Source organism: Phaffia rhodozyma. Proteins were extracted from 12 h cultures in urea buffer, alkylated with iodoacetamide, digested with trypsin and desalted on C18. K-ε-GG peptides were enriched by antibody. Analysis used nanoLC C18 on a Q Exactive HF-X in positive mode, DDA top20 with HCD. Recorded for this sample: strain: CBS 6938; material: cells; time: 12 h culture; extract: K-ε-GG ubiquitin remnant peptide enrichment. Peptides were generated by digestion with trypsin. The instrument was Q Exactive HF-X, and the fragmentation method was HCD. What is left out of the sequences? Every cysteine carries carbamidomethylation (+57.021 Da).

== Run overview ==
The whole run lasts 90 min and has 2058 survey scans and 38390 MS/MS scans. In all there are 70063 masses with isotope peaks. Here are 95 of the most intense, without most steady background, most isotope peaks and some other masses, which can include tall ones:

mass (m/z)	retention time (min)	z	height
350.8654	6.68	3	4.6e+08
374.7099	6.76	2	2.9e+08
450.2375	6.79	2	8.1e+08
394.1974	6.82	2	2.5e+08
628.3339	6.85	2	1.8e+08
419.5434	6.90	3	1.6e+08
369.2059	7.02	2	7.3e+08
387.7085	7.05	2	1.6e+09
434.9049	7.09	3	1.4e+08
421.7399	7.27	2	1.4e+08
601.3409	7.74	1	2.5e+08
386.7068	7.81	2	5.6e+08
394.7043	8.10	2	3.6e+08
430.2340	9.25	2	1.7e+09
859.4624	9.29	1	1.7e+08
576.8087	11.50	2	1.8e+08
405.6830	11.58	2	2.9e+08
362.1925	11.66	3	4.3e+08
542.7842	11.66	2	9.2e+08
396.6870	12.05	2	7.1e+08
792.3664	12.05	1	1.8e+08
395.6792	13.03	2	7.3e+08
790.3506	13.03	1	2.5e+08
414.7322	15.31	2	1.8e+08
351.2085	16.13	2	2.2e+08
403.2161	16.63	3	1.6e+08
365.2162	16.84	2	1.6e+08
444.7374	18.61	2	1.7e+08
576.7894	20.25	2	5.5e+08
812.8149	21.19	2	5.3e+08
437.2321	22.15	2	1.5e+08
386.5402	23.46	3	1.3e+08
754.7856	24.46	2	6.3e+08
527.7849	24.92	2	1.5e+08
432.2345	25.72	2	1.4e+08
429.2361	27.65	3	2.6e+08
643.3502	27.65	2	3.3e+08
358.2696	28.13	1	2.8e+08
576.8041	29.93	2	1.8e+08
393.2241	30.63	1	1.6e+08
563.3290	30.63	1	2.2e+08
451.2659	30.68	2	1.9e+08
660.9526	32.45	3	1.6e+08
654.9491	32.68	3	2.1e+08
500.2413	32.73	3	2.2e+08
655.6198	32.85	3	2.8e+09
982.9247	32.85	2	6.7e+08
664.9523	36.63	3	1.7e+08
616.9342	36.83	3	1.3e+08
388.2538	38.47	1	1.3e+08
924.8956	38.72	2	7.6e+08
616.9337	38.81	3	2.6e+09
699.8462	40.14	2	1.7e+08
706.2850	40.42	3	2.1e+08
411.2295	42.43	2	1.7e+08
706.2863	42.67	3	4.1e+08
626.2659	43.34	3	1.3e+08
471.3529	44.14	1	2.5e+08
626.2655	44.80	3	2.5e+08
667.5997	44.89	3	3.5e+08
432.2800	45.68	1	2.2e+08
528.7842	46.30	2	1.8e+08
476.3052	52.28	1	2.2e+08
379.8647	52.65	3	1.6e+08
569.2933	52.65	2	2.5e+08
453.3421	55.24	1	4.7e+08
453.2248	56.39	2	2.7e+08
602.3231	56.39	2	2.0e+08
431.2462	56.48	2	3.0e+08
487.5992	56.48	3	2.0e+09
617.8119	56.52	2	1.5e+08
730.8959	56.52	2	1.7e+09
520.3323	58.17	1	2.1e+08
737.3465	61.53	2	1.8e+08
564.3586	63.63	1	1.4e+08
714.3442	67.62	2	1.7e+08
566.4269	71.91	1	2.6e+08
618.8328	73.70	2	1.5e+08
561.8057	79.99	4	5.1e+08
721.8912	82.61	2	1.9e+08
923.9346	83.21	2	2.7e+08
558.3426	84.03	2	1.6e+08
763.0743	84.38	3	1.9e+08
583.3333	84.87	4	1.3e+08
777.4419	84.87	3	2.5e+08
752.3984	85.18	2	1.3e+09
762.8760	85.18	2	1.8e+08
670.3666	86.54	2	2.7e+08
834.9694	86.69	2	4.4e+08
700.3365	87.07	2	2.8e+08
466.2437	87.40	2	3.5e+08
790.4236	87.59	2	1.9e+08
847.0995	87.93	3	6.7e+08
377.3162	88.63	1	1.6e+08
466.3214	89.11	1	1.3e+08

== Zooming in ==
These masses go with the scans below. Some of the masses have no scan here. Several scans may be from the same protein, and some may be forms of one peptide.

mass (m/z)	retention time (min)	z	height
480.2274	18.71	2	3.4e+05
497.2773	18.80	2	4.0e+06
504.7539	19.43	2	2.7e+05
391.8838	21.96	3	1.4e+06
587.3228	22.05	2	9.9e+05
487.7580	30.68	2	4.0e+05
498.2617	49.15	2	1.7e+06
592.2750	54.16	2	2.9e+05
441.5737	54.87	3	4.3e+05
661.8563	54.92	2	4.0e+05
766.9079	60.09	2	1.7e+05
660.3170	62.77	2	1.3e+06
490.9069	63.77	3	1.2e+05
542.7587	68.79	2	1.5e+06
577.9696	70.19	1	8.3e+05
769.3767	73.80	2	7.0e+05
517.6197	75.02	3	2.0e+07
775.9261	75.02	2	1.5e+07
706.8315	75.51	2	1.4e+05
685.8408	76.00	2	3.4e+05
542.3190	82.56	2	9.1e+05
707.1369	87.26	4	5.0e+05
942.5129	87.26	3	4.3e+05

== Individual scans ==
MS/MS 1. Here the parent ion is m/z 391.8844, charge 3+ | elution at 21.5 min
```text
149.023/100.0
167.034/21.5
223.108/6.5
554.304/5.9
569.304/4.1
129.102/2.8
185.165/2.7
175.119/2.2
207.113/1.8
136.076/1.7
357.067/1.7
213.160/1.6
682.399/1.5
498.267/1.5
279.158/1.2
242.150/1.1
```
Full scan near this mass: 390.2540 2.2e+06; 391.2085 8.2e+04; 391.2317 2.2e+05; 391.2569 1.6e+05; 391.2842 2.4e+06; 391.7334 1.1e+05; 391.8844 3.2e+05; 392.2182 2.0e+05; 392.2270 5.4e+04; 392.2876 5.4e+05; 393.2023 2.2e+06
Matched peaks:
- 175.119: y1+
- 554.304: y5+
- 682.399: y6+
- 223.108: a2+
- 136.076: immonium Y
Shortlist:
* SYLQKPNPAR - 0.90
From: Actin-related protein-Arp4p/Act3p (A0A0F7SEI6, Phaffia rhodozyma)

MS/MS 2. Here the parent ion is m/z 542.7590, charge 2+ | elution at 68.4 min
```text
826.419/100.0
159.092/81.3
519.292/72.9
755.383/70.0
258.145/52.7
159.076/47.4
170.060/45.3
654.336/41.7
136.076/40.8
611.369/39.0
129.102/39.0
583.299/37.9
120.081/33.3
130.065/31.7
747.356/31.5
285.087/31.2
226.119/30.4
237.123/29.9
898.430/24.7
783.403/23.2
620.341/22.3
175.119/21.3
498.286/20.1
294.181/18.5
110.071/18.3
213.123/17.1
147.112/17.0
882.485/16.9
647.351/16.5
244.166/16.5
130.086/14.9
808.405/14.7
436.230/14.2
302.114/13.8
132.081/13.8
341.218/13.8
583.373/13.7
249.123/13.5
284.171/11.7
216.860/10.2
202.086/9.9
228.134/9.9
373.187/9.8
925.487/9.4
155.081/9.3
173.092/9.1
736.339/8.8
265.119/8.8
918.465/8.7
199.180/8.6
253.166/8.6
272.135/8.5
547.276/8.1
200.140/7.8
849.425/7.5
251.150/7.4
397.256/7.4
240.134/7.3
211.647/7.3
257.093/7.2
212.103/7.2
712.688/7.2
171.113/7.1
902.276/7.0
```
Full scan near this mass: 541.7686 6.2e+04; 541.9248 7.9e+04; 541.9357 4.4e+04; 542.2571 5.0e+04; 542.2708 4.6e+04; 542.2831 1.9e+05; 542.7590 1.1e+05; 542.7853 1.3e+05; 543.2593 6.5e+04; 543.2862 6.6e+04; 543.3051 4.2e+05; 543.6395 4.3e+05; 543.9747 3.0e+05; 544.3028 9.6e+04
Matched peaks:
- 147.112: y1+
- 294.181: y2+
- 519.292: y4+
- 620.341: y5+
- 783.403: y6+
- 898.430: y7+
- 302.114: b2+
- 129.102: y1-H2O+
- 130.086: y1-NH3+
- 373.187: int PQF
- 120.081: immonium F
- 136.076: immonium Y
- 159.092: immonium W
Shortlist:
* WDYTPQFK - 0.99
From: V-type proton ATPase catalytic subunit A (A0A0F7SJ71, Phaffia rhodozyma)

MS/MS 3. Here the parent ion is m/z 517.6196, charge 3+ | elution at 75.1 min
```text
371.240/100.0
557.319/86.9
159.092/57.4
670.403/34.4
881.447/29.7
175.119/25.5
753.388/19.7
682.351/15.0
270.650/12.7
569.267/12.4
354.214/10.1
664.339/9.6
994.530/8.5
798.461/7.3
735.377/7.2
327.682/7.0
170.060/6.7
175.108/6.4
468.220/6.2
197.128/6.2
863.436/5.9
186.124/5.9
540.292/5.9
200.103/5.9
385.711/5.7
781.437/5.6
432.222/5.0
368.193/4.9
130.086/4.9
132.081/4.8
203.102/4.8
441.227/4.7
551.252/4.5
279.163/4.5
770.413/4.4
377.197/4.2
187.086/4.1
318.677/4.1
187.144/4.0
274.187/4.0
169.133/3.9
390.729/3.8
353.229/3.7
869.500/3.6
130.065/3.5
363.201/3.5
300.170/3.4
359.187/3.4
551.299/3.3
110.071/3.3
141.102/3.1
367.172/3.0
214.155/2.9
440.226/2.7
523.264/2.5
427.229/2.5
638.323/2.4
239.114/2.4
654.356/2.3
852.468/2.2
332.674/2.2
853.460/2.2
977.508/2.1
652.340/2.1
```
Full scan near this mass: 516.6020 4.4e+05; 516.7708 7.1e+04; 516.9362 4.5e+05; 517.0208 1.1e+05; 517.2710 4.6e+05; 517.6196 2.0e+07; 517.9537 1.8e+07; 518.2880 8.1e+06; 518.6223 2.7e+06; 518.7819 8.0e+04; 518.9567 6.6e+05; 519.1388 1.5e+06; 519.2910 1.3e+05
Matched peaks:
- 175.119: y1+
- 274.187: y2+
- 371.240: y3+
- 186.124: y3++
- 557.319: y4+
- 279.163: y4++
- 670.403: y5+
- 798.461: y6+
- 869.500: y7+
- 203.102: b2+
- 468.220: b4+
- 569.267: b5+
- 682.351: b6+
- 753.388: b7+
- 377.197: b7++
- 881.447: b8+
- 441.227: b8++
- 994.530: b9+
- 353.229: y3-H2O+
- 354.214: y3-NH3+
- 540.292: y4-NH3+
- 270.650: y4-NH3++
- 781.437: y6-NH3+
- 852.468: y7-NH3+
- 551.252: b5-H2O+
- 664.339: b6-H2O+
- 332.674: b6-H2O++
- 735.377: b7-H2O+
- 368.193: b7-H2O++
- 863.436: b8-H2O+
- 432.222: b8-H2O++
- 977.508: b9-NH3+
- 175.108: a2+
- 440.226: a4+
- 654.356: a6+
- 169.133: int PV-CO
- 197.128: int PV
- 200.103: int AQ
- 239.114: int HT
- 300.170: int IW
- 367.172: int TQH
- 110.071: immonium H
- 159.092: immonium W
Shortlist:
* TTQHTLAQIWPVR - 0.99
From: V-type proton ATPase catalytic subunit A (A0A0F7SJ71, Phaffia rhodozyma)

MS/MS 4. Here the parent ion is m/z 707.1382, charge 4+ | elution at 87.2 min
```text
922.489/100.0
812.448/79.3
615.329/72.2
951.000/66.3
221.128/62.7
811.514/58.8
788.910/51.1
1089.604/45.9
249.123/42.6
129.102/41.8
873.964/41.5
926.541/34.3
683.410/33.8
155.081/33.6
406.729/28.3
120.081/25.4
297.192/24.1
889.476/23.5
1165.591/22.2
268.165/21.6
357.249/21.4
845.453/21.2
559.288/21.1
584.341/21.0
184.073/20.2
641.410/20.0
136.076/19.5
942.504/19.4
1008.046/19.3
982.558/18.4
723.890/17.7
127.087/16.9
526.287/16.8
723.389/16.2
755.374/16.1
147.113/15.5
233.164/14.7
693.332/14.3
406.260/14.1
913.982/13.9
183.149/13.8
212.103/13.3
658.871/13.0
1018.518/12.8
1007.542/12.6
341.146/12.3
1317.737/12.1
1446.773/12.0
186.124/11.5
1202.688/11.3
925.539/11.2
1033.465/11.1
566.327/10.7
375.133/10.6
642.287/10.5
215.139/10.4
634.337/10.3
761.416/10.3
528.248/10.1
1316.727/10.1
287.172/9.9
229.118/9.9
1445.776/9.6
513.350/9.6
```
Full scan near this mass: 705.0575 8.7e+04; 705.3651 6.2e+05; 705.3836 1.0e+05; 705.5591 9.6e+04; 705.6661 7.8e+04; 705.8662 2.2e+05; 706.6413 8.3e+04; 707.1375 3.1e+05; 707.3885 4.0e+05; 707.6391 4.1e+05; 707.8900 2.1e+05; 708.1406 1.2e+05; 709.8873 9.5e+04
Matched peaks:
- 147.113: y1+
- 357.249: y3+
- 513.350: y4+
- 641.410: y5+
- 811.514: y7+
- 406.260: y7++
- 926.541: y8+
- 1089.604: y9+
- 1202.688: y10+
- 1316.727: y11+
- 658.871: y11++
- 1445.776: y12+
- 723.389: y12++
- 788.910: y13++
- 845.453: y14++
- 873.964: y15++
- 922.489: y16++
- 615.329: y16+++
- 951.000: y17++
- 634.337: y17+++
- 1007.542: y18++
- 287.172: b3+
- 584.341: b6+
- 683.410: b7+
- 812.448: b8+
- 406.729: b8++
- 925.539: b9+
- 982.558: b10+
- 129.102: y1-H2O+
- 913.982: y16-NH3++
- 566.327: b6-H2O+
- 127.087: int GP-CO
- 155.081: int GP
- 186.124: int GK
- 212.103: int GPG
- 229.118: int VE
- 268.165: int LGP
- 375.133: int MEN
- 526.287: int PLSVE
- 528.248: int PGLME
- 642.287: int PGLMEN
- 136.076: immonium Y
- 723.890: y12++ isotope
- 1008.046: y18++ isotope
- 1317.737: y11+ isotope
- 1446.773: y12+ isotope
Shortlist:
* TGKPLSVELGPGLMENIYDGIQRPLK - 0.99
From: V-type proton ATPase catalytic subunit A (A0A0F7SJ71, Phaffia rhodozyma)

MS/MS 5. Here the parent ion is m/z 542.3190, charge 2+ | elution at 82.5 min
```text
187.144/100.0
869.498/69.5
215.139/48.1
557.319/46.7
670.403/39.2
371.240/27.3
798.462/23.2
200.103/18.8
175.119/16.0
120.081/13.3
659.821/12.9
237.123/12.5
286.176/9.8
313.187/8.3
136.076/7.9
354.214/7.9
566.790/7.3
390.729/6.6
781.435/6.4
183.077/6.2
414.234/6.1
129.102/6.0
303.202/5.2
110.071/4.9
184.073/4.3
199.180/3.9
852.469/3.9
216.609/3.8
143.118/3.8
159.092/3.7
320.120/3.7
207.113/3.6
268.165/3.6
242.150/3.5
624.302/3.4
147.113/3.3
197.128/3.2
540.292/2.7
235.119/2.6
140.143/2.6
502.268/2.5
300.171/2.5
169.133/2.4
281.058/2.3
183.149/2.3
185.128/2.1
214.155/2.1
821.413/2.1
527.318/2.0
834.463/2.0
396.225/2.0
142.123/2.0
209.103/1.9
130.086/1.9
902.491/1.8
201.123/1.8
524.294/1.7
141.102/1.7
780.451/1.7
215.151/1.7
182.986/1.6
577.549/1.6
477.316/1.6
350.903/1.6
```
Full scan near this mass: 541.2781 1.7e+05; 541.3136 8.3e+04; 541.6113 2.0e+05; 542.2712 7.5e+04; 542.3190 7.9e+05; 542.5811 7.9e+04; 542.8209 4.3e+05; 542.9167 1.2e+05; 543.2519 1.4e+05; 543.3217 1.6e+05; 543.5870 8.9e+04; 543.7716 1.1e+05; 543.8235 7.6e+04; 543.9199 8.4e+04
Compared with scan 3, this peptide measures about 467.21 Da lighter. Recurring here: that scan's y1+, y3+, y4+, y5+, y6+ and y7+. Shifted by that mass: scan 3's b6+ to 215.139 (b2+ here), b7+ to 286.176 (b3+ here), b8+ to 414.234 (b4+ here), b9+ to 527.318 (b5+ here).
Matched peaks:
- 175.119: y1+
- 371.240: y3+
- 557.319: y4+
- 670.403: y5+
- 798.462: y6+
- 869.498: y7+
- 215.139: b2+
- 286.176: b3+
- 414.234: b4+
- 527.318: b5+
- 354.214: y3-NH3+
- 540.292: y4-NH3+
- 781.435: y6-NH3+
- 852.469: y7-NH3+
- 197.128: b2-H2O+
- 268.165: b3-H2O+
- 396.225: b4-H2O+
- 187.144: a2+
- 185.128: int LA
- 200.103: int AQ
- 214.155: int QI-CO
- 242.150: int QI
- 300.171: int IW
- 313.187: int LAQ
- 159.092: immonium W
Shortlist:
* TLAQIWPVR - 0.99
From: V-type proton ATPase catalytic subunit A (A0A0F7SJ71, Phaffia rhodozyma)

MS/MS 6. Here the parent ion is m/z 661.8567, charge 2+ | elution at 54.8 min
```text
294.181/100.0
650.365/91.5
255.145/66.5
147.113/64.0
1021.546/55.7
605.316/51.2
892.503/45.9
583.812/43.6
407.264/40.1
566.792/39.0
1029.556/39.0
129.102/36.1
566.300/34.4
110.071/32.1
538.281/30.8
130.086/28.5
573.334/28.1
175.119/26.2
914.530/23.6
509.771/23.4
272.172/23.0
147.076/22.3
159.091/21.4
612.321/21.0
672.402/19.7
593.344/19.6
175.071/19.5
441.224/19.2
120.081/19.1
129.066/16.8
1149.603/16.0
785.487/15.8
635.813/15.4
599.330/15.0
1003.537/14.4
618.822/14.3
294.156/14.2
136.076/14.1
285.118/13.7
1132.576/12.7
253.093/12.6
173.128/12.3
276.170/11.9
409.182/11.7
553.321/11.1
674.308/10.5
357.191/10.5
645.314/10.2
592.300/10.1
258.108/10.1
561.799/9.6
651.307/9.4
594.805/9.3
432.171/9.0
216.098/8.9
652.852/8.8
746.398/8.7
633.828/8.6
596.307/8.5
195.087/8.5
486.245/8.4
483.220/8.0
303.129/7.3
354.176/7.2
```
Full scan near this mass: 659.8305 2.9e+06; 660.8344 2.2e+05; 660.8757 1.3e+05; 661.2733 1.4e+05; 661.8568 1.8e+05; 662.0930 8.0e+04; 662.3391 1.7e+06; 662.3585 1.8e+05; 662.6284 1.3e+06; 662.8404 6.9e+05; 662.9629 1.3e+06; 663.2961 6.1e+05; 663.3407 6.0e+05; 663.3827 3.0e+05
Matched peaks:
- 175.119: y1+
- 573.334: y5+
- 672.402: y6+
- 785.487: y7+
- 914.530: y8+
- 1029.556: y9+
- 583.812: y10++
- 612.321: y11++
- 294.156: b3+
- 409.182: b4+
- 651.307: b6+
- 129.102: a2+
- 652.852: parent-H2O++
- 110.071: immonium H
Shortlist:
* VGHDELVGEVIR - 0.99
From: V-type proton ATPase catalytic subunit A (A0A0F7SJ71, Phaffia rhodozyma)

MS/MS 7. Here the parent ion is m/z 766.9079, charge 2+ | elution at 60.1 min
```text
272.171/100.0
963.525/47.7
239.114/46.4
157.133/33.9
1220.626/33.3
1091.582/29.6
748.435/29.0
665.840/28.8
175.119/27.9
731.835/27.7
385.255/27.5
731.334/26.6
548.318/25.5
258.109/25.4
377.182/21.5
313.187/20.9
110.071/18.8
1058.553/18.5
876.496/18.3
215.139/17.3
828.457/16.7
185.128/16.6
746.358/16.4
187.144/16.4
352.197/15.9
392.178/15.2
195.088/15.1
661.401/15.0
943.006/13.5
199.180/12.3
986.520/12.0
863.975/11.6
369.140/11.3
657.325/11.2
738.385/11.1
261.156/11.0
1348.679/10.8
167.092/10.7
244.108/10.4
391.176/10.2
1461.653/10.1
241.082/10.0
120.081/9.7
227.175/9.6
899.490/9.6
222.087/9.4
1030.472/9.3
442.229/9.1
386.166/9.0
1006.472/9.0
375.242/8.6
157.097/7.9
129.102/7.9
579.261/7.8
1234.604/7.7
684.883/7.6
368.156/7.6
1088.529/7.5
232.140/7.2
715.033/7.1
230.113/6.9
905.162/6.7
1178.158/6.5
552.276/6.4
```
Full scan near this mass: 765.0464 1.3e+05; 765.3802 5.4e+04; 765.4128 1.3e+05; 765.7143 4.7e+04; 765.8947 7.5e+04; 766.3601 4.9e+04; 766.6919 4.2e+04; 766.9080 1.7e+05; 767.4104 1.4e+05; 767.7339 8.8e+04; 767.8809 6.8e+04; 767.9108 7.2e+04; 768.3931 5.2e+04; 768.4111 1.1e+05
Matched peaks:
- 175.119: y1+
- 272.171: y2+
- 385.255: y3+
- 548.318: y4+
- 661.401: y5+
- 748.435: y6+
- 876.496: y7+
- 963.525: y8+
- 1091.582: y9+
- 1220.626: y10+
- 1348.679: y11+
- 185.128: b2+
- 313.187: b3+
- 442.229: b4+
- 657.325: b6+
- 665.840: y11-H2O++
- 552.276: b5-H2O+
- 157.133: a2+
- 230.113: int QE-CO
- 258.109: int QE
- 368.156: int QEQ-H2O
- 386.166: int QEQ
Shortlist:
* AIQEQSQSIYIPR - 0.99
From: V-type proton ATPase catalytic subunit A (A0A0F7SJ71, Phaffia rhodozyma)

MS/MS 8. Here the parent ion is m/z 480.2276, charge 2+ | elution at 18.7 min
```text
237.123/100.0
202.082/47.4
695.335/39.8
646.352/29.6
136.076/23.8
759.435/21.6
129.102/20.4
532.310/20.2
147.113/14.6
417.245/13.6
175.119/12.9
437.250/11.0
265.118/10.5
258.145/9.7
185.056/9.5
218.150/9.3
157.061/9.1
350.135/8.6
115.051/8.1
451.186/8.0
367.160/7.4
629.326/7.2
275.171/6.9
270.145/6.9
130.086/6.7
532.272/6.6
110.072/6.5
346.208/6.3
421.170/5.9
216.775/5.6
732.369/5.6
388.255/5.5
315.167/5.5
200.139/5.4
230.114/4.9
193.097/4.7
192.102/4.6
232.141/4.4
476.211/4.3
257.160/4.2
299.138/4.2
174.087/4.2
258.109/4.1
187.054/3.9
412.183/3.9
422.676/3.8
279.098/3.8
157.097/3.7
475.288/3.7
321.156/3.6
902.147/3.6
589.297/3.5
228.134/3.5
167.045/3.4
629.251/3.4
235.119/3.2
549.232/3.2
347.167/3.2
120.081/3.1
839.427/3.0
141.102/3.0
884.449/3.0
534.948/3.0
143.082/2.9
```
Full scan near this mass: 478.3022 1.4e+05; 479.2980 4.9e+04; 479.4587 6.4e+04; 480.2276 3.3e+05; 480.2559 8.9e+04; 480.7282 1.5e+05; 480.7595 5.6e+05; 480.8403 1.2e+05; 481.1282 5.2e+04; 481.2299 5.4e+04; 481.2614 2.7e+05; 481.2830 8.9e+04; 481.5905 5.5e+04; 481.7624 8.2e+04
Matched peaks:
- 147.113: y1+
- 275.171: y2+
- 346.208: y3+
- 417.245: y4+
- 532.272: y5+
- 695.335: y6+
- 265.118: b2+
- 129.102: y1-H2O+
- 130.086: y1-NH3+
- 257.160: y2-H2O+
- 258.145: y2-NH3+
- 237.123: a2+
- 258.109: int DAA
- 350.135: int YDA
- 421.170: int YDAA
- 136.076: immonium Y
Shortlist:
* TYYDAAQK - 0.99
From: V-type proton ATPase catalytic subunit A (A0A0F7SJ71, Phaffia rhodozyma)

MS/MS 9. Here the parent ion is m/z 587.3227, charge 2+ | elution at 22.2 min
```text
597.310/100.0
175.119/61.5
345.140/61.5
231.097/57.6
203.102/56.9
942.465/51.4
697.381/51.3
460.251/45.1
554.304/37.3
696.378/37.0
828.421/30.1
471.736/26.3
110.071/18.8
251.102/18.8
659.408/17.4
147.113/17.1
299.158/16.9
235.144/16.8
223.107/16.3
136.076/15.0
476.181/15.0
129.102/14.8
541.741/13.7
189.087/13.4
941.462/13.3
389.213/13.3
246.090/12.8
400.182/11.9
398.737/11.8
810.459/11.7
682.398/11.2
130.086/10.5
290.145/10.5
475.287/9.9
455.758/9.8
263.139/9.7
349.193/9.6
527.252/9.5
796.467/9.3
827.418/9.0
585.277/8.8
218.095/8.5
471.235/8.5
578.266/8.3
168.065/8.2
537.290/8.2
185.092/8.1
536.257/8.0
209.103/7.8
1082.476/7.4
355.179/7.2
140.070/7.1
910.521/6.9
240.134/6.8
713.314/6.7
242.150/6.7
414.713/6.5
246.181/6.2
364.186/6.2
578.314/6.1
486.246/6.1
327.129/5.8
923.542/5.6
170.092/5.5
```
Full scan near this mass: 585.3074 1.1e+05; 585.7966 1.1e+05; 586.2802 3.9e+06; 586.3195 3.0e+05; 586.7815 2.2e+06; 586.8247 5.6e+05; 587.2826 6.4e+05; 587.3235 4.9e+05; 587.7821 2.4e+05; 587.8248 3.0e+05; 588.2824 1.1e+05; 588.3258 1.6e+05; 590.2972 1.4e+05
Same neutral mass as scan 1, in a different charge state. Recurring here: scan 1's y1+, y5+ and y6+.
Matched peaks:
- 175.119: y1+
- 554.304: y5+
- 682.398: y6+
- 810.459: y7+
- 923.542: y8+
- 251.102: b2+
- 364.186: b3+
- 223.107: a2+
- 578.314: parent-H2O++
- 136.076: immonium Y
Shortlist:
* SYLQKPNPAR - 0.90
* VYNHAIAGTVK with an M+1 precursor - 0.10
From: Actin-related protein-Arp4p/Act3p (A0A0F7SEI6, Phaffia rhodozyma)
Further peaks fit a co-eluting peptide: TENMVHAVDR/2 at m/z 586.28, with b2+ 231.097, y2+ 290.145, b3+ 345.140, y3+ 389.213, y4+ 460.251, b4+ 476.181, y5+ 597.310, y6+ 696.378, y7+ 827.418, y8+ 941.462

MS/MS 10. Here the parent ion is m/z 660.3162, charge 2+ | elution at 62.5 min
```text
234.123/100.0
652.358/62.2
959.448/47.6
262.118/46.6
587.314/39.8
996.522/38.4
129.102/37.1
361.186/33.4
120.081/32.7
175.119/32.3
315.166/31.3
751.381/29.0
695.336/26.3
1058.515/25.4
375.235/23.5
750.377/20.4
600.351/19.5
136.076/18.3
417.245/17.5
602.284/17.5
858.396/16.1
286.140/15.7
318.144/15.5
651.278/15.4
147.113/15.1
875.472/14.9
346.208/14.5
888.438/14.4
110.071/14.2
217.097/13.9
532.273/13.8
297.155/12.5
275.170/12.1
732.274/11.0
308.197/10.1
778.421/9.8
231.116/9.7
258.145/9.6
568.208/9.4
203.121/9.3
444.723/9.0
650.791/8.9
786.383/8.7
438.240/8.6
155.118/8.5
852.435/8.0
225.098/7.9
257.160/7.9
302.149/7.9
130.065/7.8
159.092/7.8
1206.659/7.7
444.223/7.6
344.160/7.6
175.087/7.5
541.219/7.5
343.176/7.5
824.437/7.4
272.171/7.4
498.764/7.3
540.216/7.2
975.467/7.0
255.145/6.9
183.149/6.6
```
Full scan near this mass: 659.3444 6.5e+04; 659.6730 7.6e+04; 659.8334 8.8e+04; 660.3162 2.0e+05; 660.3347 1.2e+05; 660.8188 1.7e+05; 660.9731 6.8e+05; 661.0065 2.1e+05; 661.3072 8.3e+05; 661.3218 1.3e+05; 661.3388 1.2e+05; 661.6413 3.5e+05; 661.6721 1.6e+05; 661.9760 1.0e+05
Against scan 8, the neutral mass is about 360.18 Da heavier. Recurring here: that scan's y1+, y2+, y3+, y4+, y5+ and y6+.
Matched peaks:
- 147.113: y1+
- 275.170: y2+
- 346.208: y3+
- 417.245: y4+
- 532.273: y5+
- 695.336: y6+
- 858.396: y7+
- 959.448: y8+
- 1058.515: y9+
- 262.118: b2+
- 361.186: b3+
- 129.102: y1-H2O+
- 257.160: y2-H2O+
- 258.145: y2-NH3+
- 343.176: b3-H2O+
- 344.160: b3-NH3+
- 444.223: b4-H2O+
- 234.123: a2+
- 120.081: immonium F
- 136.076: immonium Y
Shortlist:
* NFVTYYDAAQK - 0.99
From: V-type proton ATPase catalytic subunit A (A0A0F7SJ71, Phaffia rhodozyma)

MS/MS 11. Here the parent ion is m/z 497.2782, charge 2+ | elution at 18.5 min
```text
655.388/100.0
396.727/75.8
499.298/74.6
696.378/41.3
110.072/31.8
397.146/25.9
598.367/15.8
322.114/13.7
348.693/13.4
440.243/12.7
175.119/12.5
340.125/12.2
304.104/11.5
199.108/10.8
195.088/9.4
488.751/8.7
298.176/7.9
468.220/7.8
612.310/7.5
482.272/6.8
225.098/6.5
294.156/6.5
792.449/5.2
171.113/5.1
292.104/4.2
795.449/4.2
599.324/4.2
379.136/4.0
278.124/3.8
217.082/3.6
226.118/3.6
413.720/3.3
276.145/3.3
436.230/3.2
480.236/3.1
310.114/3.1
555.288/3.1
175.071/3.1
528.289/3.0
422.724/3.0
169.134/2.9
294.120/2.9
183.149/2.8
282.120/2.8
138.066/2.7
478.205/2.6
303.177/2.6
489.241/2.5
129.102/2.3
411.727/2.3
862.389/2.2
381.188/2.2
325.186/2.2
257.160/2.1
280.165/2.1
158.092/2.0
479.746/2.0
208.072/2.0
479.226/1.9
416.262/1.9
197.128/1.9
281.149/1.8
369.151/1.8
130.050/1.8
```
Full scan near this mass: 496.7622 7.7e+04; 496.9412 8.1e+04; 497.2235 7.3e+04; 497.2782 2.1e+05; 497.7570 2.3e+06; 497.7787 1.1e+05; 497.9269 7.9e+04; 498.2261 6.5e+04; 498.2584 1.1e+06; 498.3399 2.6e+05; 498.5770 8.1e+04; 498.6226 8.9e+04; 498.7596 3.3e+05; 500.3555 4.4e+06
Matched peaks:
- 175.119: y1+
- 528.289: y5+
- 599.324: y6+
- 696.378: y7+
- 348.693: y7++
- 795.449: y8+
- 199.108: b2+
- 298.176: b3+
- 158.092: y1-NH3+
- 280.165: b3-H2O+
- 171.113: a2+
Shortlist:
* TPVPAGQAPR - 0.99
From: Actin-related protein-Arp4p/Act3p (A0A0F7SEI6, Phaffia rhodozyma)
Further peaks fit a co-eluting peptide: DSHGVPQVR/2 at m/z 497.76, with b3+ 340.125, b4+ 397.146, y4+ 499.298, y5+ 598.367, y6+ 655.388, y7+ 792.449

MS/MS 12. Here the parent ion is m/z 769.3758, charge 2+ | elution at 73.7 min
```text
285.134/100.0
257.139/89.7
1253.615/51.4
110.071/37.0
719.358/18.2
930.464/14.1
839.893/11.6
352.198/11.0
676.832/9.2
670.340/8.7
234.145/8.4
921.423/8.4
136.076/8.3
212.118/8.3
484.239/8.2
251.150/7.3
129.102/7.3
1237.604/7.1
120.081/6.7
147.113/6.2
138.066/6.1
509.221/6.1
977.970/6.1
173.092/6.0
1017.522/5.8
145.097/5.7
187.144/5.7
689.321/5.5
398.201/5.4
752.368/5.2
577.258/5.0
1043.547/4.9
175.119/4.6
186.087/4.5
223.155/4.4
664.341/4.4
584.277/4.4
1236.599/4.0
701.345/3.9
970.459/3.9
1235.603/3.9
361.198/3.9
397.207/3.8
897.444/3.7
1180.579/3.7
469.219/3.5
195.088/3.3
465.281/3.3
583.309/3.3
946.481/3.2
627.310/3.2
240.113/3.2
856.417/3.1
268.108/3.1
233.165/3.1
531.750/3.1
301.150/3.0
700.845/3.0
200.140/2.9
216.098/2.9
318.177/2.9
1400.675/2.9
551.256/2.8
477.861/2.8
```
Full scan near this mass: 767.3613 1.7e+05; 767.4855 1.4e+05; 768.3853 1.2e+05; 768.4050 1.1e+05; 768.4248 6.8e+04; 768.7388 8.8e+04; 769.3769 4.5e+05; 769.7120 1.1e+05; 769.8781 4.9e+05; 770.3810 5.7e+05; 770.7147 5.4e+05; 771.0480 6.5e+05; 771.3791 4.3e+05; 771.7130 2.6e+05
Matched peaks:
- 147.113: y1+
- 234.145: y2+
- 397.207: y3+
- 484.239: y4+
- 583.309: y5+
- 670.340: y6+
- 856.417: y7+
- 970.459: y8+
- 1253.615: y11+
- 627.310: y11++
- 1400.675: y12+
- 700.845: y12++
- 285.134: b2+
- 469.219: b4+
- 129.102: y1-H2O+
- 1235.603: y11-H2O+
- 1236.599: y11-NH3+
- 257.139: a2+
- 301.150: int SVN
- 398.201: int PSVN
- 110.071: immonium H
- 120.081: immonium F
- 136.076: immonium Y
- 701.345: y12++ isotope
Shortlist:
* HFPSVNWSVSYSK - 0.99
From: V-type proton ATPase catalytic subunit A (A0A0F7SJ71, Phaffia rhodozyma)

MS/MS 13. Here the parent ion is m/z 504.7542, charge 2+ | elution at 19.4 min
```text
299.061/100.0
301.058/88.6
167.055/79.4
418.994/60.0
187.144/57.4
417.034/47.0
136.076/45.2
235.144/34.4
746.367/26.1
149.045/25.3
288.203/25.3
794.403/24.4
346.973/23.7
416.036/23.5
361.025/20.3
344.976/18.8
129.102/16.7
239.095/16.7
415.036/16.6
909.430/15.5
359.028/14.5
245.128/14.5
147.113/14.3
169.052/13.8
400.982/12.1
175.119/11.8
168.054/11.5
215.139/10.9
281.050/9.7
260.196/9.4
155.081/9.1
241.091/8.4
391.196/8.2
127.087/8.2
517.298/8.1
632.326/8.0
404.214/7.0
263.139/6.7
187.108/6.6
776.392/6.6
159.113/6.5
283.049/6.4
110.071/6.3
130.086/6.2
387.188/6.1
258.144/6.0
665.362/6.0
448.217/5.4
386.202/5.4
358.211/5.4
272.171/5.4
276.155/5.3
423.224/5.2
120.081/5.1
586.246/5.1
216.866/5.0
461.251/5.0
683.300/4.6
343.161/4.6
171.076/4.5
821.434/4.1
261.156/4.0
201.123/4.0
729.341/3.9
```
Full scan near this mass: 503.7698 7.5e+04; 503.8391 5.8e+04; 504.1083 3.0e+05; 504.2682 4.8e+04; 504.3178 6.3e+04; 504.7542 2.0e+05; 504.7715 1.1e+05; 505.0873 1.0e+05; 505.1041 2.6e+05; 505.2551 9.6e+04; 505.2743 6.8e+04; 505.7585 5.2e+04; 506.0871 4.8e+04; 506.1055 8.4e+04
Matched peaks:
- 147.113: y1+
- 276.155: y2+
- 404.214: y3+
- 517.298: y4+
- 632.326: y5+
- 746.367: y6+
- 909.430: y7+
- 263.139: b2+
- 129.102: y1-H2O+
- 130.086: y1-NH3+
- 258.144: y2-H2O+
- 386.202: y3-H2O+
- 387.188: y3-NH3+
- 729.341: y6-NH3+
- 245.128: b2-H2O+
- 235.144: a2+
- 136.076: immonium Y
Shortlist:
* VYNDIQEK - 0.99
From: V-type proton ATPase catalytic subunit A (A0A0F7SJ71, Phaffia rhodozyma)

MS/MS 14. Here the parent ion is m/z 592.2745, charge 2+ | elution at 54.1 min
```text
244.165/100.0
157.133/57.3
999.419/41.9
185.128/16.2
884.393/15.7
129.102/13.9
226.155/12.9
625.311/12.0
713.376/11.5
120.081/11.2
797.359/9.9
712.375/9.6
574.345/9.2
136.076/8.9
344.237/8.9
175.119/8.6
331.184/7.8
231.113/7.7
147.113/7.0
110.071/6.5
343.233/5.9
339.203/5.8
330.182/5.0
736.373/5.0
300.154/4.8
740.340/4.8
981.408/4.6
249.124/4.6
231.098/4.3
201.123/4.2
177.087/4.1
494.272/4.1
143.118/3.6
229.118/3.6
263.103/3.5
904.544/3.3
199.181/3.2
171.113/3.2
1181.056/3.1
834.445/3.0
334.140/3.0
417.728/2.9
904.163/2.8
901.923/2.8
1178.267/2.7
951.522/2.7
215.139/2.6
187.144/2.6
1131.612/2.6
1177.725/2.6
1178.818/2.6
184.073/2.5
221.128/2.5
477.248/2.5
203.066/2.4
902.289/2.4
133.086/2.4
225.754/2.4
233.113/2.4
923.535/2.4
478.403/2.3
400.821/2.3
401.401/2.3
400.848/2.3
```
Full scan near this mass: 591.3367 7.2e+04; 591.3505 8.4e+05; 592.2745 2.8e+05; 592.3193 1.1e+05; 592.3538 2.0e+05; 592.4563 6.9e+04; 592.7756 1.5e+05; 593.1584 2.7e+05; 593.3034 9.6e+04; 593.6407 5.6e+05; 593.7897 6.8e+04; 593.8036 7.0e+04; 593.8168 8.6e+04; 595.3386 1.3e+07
Matched peaks:
- 175.119: y1+
- 494.272: y4+
- 625.311: y5+
- 740.340: y6+
- 797.359: y7+
- 884.393: y8+
- 999.419: y9+
- 185.128: b2+
- 300.154: b3+
- 477.248: y4-NH3+
- 981.408: y9-H2O+
- 157.133: a2+
- 120.081: immonium F
Shortlist:
* AIDSGDMTFAR - 0.99
From: V-type proton ATPase catalytic subunit A (A0A0F7SJ71, Phaffia rhodozyma)

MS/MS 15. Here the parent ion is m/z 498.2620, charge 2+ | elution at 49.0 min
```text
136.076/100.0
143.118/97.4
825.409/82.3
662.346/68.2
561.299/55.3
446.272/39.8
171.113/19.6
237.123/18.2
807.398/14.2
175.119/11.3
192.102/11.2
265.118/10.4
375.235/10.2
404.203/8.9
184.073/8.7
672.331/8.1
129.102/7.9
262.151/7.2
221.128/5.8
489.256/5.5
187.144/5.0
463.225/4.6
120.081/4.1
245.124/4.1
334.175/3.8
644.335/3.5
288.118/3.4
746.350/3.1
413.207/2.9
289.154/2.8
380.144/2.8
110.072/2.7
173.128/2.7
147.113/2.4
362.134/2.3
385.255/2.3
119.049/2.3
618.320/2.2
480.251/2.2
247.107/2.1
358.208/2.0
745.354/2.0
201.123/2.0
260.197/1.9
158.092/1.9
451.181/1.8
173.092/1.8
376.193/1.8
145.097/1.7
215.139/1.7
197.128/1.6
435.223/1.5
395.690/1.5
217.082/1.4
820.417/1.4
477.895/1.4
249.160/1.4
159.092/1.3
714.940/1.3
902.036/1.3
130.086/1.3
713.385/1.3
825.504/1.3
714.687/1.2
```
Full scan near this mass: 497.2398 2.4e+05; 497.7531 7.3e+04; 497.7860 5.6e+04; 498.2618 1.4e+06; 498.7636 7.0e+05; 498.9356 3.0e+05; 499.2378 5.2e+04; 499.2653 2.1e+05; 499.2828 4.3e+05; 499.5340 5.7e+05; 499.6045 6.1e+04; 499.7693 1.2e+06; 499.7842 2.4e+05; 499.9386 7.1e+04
Matched peaks:
- 175.119: y1+
- 262.151: y2+
- 375.235: y3+
- 446.272: y4+
- 561.299: y5+
- 662.346: y6+
- 825.409: y7+
- 413.207: y7++
- 171.113: b2+
- 334.175: b3+
- 435.223: b4+
- 158.092: y1-NH3+
- 245.124: y2-NH3+
- 358.208: y3-NH3+
- 644.335: y6-H2O+
- 807.398: y7-H2O+
- 404.203: y7-H2O++
- 143.118: a2+
- 489.256: parent-H2O++
- 173.128: int LS-CO
- 201.123: int LS
- 217.082: int TD
- 237.123: int YT-CO
- 247.107: int YT-H2O
- 265.118: int YT
- 288.118: int TDA
- 362.134: int YTD-H2O
- 380.144: int YTD
- 451.181: int YTDA
- 136.076: immonium Y
Shortlist:
* GIYTDALSR - 0.99
From: V-type proton ATPase catalytic subunit A (A0A0F7SJ71, Phaffia rhodozyma)

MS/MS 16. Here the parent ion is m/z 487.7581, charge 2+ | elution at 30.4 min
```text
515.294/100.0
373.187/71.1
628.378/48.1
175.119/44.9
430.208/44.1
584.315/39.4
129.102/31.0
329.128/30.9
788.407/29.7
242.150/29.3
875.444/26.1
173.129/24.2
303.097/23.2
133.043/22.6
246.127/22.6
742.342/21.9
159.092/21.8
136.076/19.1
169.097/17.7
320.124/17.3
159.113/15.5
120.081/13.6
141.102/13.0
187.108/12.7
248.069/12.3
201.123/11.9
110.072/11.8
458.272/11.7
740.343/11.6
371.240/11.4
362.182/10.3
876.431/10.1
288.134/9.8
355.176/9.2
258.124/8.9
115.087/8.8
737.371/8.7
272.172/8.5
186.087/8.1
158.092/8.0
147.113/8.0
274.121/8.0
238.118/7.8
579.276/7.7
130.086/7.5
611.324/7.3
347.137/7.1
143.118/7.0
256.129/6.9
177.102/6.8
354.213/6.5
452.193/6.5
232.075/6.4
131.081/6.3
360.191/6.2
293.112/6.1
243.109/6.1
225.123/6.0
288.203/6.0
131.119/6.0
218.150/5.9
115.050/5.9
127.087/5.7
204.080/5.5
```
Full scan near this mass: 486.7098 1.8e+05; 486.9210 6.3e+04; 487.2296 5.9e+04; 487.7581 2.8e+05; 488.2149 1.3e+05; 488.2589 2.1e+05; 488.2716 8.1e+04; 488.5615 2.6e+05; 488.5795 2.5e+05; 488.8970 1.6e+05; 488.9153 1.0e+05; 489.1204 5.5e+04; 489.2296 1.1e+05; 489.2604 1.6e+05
Matched peaks:
- 175.119: y1+
- 371.240: y3+
- 458.272: y4+
- 515.294: y5+
- 628.378: y6+
- 788.407: y7+
- 875.444: y8+
- 187.108: b2+
- 347.137: b3+
- 158.092: y1-NH3+
- 354.213: y3-NH3+
- 169.097: b2-H2O+
- 329.128: b3-H2O+
- 159.113: a2+
- 133.043: immonium C(cam)
Shortlist:
* VSCLGSPVR - 0.99
From: V-type proton ATPase catalytic subunit A (A0A0F7SJ71, Phaffia rhodozyma)

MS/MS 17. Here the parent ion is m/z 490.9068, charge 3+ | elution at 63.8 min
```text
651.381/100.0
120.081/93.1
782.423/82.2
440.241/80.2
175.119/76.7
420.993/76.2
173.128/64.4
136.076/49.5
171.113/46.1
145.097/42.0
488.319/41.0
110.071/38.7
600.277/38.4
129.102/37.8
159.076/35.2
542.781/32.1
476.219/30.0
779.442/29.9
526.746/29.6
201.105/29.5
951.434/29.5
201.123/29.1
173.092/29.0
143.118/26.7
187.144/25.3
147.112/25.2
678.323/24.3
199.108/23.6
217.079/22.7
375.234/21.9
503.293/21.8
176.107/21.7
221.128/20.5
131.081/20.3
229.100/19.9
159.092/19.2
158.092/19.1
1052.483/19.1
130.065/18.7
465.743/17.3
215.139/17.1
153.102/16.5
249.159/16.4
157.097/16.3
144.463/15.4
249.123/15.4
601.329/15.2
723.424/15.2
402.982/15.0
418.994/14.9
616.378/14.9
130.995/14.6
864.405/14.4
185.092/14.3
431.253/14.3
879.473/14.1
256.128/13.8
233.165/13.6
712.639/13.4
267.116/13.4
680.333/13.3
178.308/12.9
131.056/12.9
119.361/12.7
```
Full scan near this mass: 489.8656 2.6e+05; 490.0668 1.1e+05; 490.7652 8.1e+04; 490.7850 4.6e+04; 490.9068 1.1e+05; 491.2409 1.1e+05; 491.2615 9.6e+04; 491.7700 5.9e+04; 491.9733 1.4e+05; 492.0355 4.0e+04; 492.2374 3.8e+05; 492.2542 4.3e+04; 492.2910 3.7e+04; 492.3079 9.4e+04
Matched peaks:
- 147.112: y1+
- 678.323: y5+
- 864.405: y6+
- 951.434: y7+
- 476.219: y7++
- 1052.483: y8+
- 526.746: y8++
- 600.277: y9++
- 159.076: b2+
- 129.102: y1-H2O+
- 131.081: a2+
- 120.081: immonium F
- 159.092: immonium W
Shortlist:
* TGIFTSWDQCKK - 0.99
From: V-type proton ATPase catalytic subunit A (A0A0F7SJ71, Phaffia rhodozyma)

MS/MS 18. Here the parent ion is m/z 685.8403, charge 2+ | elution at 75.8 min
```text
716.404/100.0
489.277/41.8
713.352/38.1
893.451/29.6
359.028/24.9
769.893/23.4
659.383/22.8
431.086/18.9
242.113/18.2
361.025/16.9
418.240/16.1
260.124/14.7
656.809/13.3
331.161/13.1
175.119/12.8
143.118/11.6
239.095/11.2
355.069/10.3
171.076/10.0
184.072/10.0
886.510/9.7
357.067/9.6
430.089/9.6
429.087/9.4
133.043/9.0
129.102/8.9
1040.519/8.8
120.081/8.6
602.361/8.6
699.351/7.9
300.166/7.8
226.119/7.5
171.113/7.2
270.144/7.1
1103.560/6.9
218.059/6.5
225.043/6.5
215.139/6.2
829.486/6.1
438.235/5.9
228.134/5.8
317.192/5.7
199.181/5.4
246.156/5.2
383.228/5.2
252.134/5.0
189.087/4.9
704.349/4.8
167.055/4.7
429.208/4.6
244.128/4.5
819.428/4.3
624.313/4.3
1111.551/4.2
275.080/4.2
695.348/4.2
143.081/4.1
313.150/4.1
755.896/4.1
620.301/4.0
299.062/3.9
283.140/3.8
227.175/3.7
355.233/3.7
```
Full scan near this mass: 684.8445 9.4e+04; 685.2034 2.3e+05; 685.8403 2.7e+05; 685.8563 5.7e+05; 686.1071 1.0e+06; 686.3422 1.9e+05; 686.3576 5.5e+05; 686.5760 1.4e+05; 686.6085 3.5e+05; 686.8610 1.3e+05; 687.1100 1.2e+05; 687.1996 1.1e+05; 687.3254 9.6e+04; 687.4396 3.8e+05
Matched peaks:
- 438.235: y3+
- 624.313: y4+
- 695.348: y5+
- 893.451: y7+
- 1040.519: y8+
- 1111.551: y9+
- 189.087: b2+
- 260.124: b3+
- 331.161: b4+
- 129.102: y1-H2O+
- 171.076: b2-H2O+
- 242.113: b3-H2O+
- 313.150: b4-H2O+
- 120.081: immonium F
Shortlist:
* STAAFPTAWYQK - 0.99
From: V-type proton ATPase catalytic subunit A (A0A0F7SJ71, Phaffia rhodozyma)

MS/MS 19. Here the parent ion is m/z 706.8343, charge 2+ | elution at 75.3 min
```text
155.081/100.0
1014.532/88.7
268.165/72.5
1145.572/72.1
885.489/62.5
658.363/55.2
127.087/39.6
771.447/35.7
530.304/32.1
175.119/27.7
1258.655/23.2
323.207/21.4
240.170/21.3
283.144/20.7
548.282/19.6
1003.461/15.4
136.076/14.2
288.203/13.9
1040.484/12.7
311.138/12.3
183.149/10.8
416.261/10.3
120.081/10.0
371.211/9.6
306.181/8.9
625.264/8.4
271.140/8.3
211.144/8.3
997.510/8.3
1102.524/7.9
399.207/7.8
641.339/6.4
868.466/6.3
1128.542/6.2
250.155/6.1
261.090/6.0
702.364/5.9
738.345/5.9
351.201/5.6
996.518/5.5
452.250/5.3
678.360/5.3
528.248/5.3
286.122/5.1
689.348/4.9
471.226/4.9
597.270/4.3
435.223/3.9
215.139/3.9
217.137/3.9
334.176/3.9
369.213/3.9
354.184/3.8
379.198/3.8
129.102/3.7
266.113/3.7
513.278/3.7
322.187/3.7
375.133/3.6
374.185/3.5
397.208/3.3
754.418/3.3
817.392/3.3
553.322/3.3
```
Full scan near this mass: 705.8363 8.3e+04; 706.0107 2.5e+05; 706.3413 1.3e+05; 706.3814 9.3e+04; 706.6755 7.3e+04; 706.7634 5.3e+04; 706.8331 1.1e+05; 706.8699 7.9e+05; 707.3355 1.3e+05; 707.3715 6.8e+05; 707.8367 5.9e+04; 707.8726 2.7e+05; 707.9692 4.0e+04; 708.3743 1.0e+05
Matched peaks:
- 175.119: y1+
- 702.364: y6+
- 817.392: y7+
- 1003.461: y9+
- 1102.524: y10+
- 311.138: b2+
- 283.144: a2+
- 120.081: immonium F
- 136.076: immonium Y
Shortlist:
* YFVGEDGANVWR - 0.60
From: Actin-related protein-Arp4p/Act3p (A0A0F7SEI6, Phaffia rhodozyma), if the peptide is right
Further peaks fit a co-eluting peptide: GPLMENLQNQLR/2 at m/z 706.87, with b2+ 155.081, b3+ 268.165, y2+ 288.203, b4+ 399.207, y3+ 416.261, b5+ 528.248, y4+ 530.304, y5+ 658.363, y6+ 771.447, y7+ 885.489, y8+ 1014.532, y9+ 1145.572, y10+ 1258.655

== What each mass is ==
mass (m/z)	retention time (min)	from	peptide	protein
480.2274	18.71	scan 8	TYYDAAQK	V-type proton ATPase catalytic subunit A (A0A0F7SJ71)
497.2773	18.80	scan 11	TPVPAGQAPR	Actin-related protein-Arp4p/Act3p (A0A0F7SEI6)
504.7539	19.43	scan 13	VYNDIQEK	V-type proton ATPase catalytic subunit A (A0A0F7SJ71)
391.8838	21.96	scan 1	SYLQKPNPAR	Actin-related protein-Arp4p/Act3p (A0A0F7SEI6)
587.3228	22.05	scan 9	SYLQKPNPAR	Actin-related protein-Arp4p/Act3p (A0A0F7SEI6)
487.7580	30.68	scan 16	VSCLGSPVR	V-type proton ATPase catalytic subunit A (A0A0F7SJ71)
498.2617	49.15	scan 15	GIYTDALSR	V-type proton ATPase catalytic subunit A (A0A0F7SJ71)
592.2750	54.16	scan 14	AIDSGDMTFAR	V-type proton ATPase catalytic subunit A (A0A0F7SJ71)
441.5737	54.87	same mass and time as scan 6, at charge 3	VGHDELVGEVIR	V-type proton ATPase catalytic subunit A (A0A0F7SJ71)
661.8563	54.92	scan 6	VGHDELVGEVIR	V-type proton ATPase catalytic subunit A (A0A0F7SJ71)
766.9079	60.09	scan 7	AIQEQSQSIYIPR	V-type proton ATPase catalytic subunit A (A0A0F7SJ71)
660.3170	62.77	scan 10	NFVTYYDAAQK	V-type proton ATPase catalytic subunit A (A0A0F7SJ71)
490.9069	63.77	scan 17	TGIFTSWDQCKK	V-type proton ATPase catalytic subunit A (A0A0F7SJ71)
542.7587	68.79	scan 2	WDYTPQFK	V-type proton ATPase catalytic subunit A (A0A0F7SJ71)
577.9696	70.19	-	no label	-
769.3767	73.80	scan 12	HFPSVNWSVSYSK	V-type proton ATPase catalytic subunit A (A0A0F7SJ71)
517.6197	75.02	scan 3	TTQHTLAQIWPVR	V-type proton ATPase catalytic subunit A (A0A0F7SJ71)
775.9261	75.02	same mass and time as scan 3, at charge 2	TTQHTLAQIWPVR	V-type proton ATPase catalytic subunit A (A0A0F7SJ71)
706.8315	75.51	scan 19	YFVGEDGANVWR (uncertain)	Actin-related protein-Arp4p/Act3p (A0A0F7SEI6), if the peptide is right
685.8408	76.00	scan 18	STAAFPTAWYQK	V-type proton ATPase catalytic subunit A (A0A0F7SJ71)
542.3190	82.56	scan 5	TLAQIWPVR	V-type proton ATPase catalytic subunit A (A0A0F7SJ71)
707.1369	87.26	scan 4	TGKPLSVELGPGLMENIYDGIQRPLK	V-type proton ATPase catalytic subunit A (A0A0F7SJ71)
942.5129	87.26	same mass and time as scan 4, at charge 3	TGKPLSVELGPGLMENIYDGIQRPLK	V-type proton ATPase catalytic subunit A (A0A0F7SJ71)

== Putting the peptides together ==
- Scans 1, 9 and 11: 2 peptides of Actin-related protein-Arp4p/Act3p (A0A0F7SEI6, Phaffia rhodozyma). These scans cover residues 227-236 and 252-261 of its 473 residues. Scan 19 may belong here too.
- Scans 2, 3, 4, 5, 6, 7, 8, 10, 12, 13, 14, 15, 16, 17 and 18: 15 peptides of V-type proton ATPase catalytic subunit A (A0A0F7SJ71, Phaffia rhodozyma). These scans cover residues 50-73, 278-289, 315-362, 366-373, 432-444, 625-633, 677-689, 776-797 and 831-838 of its 844 residues.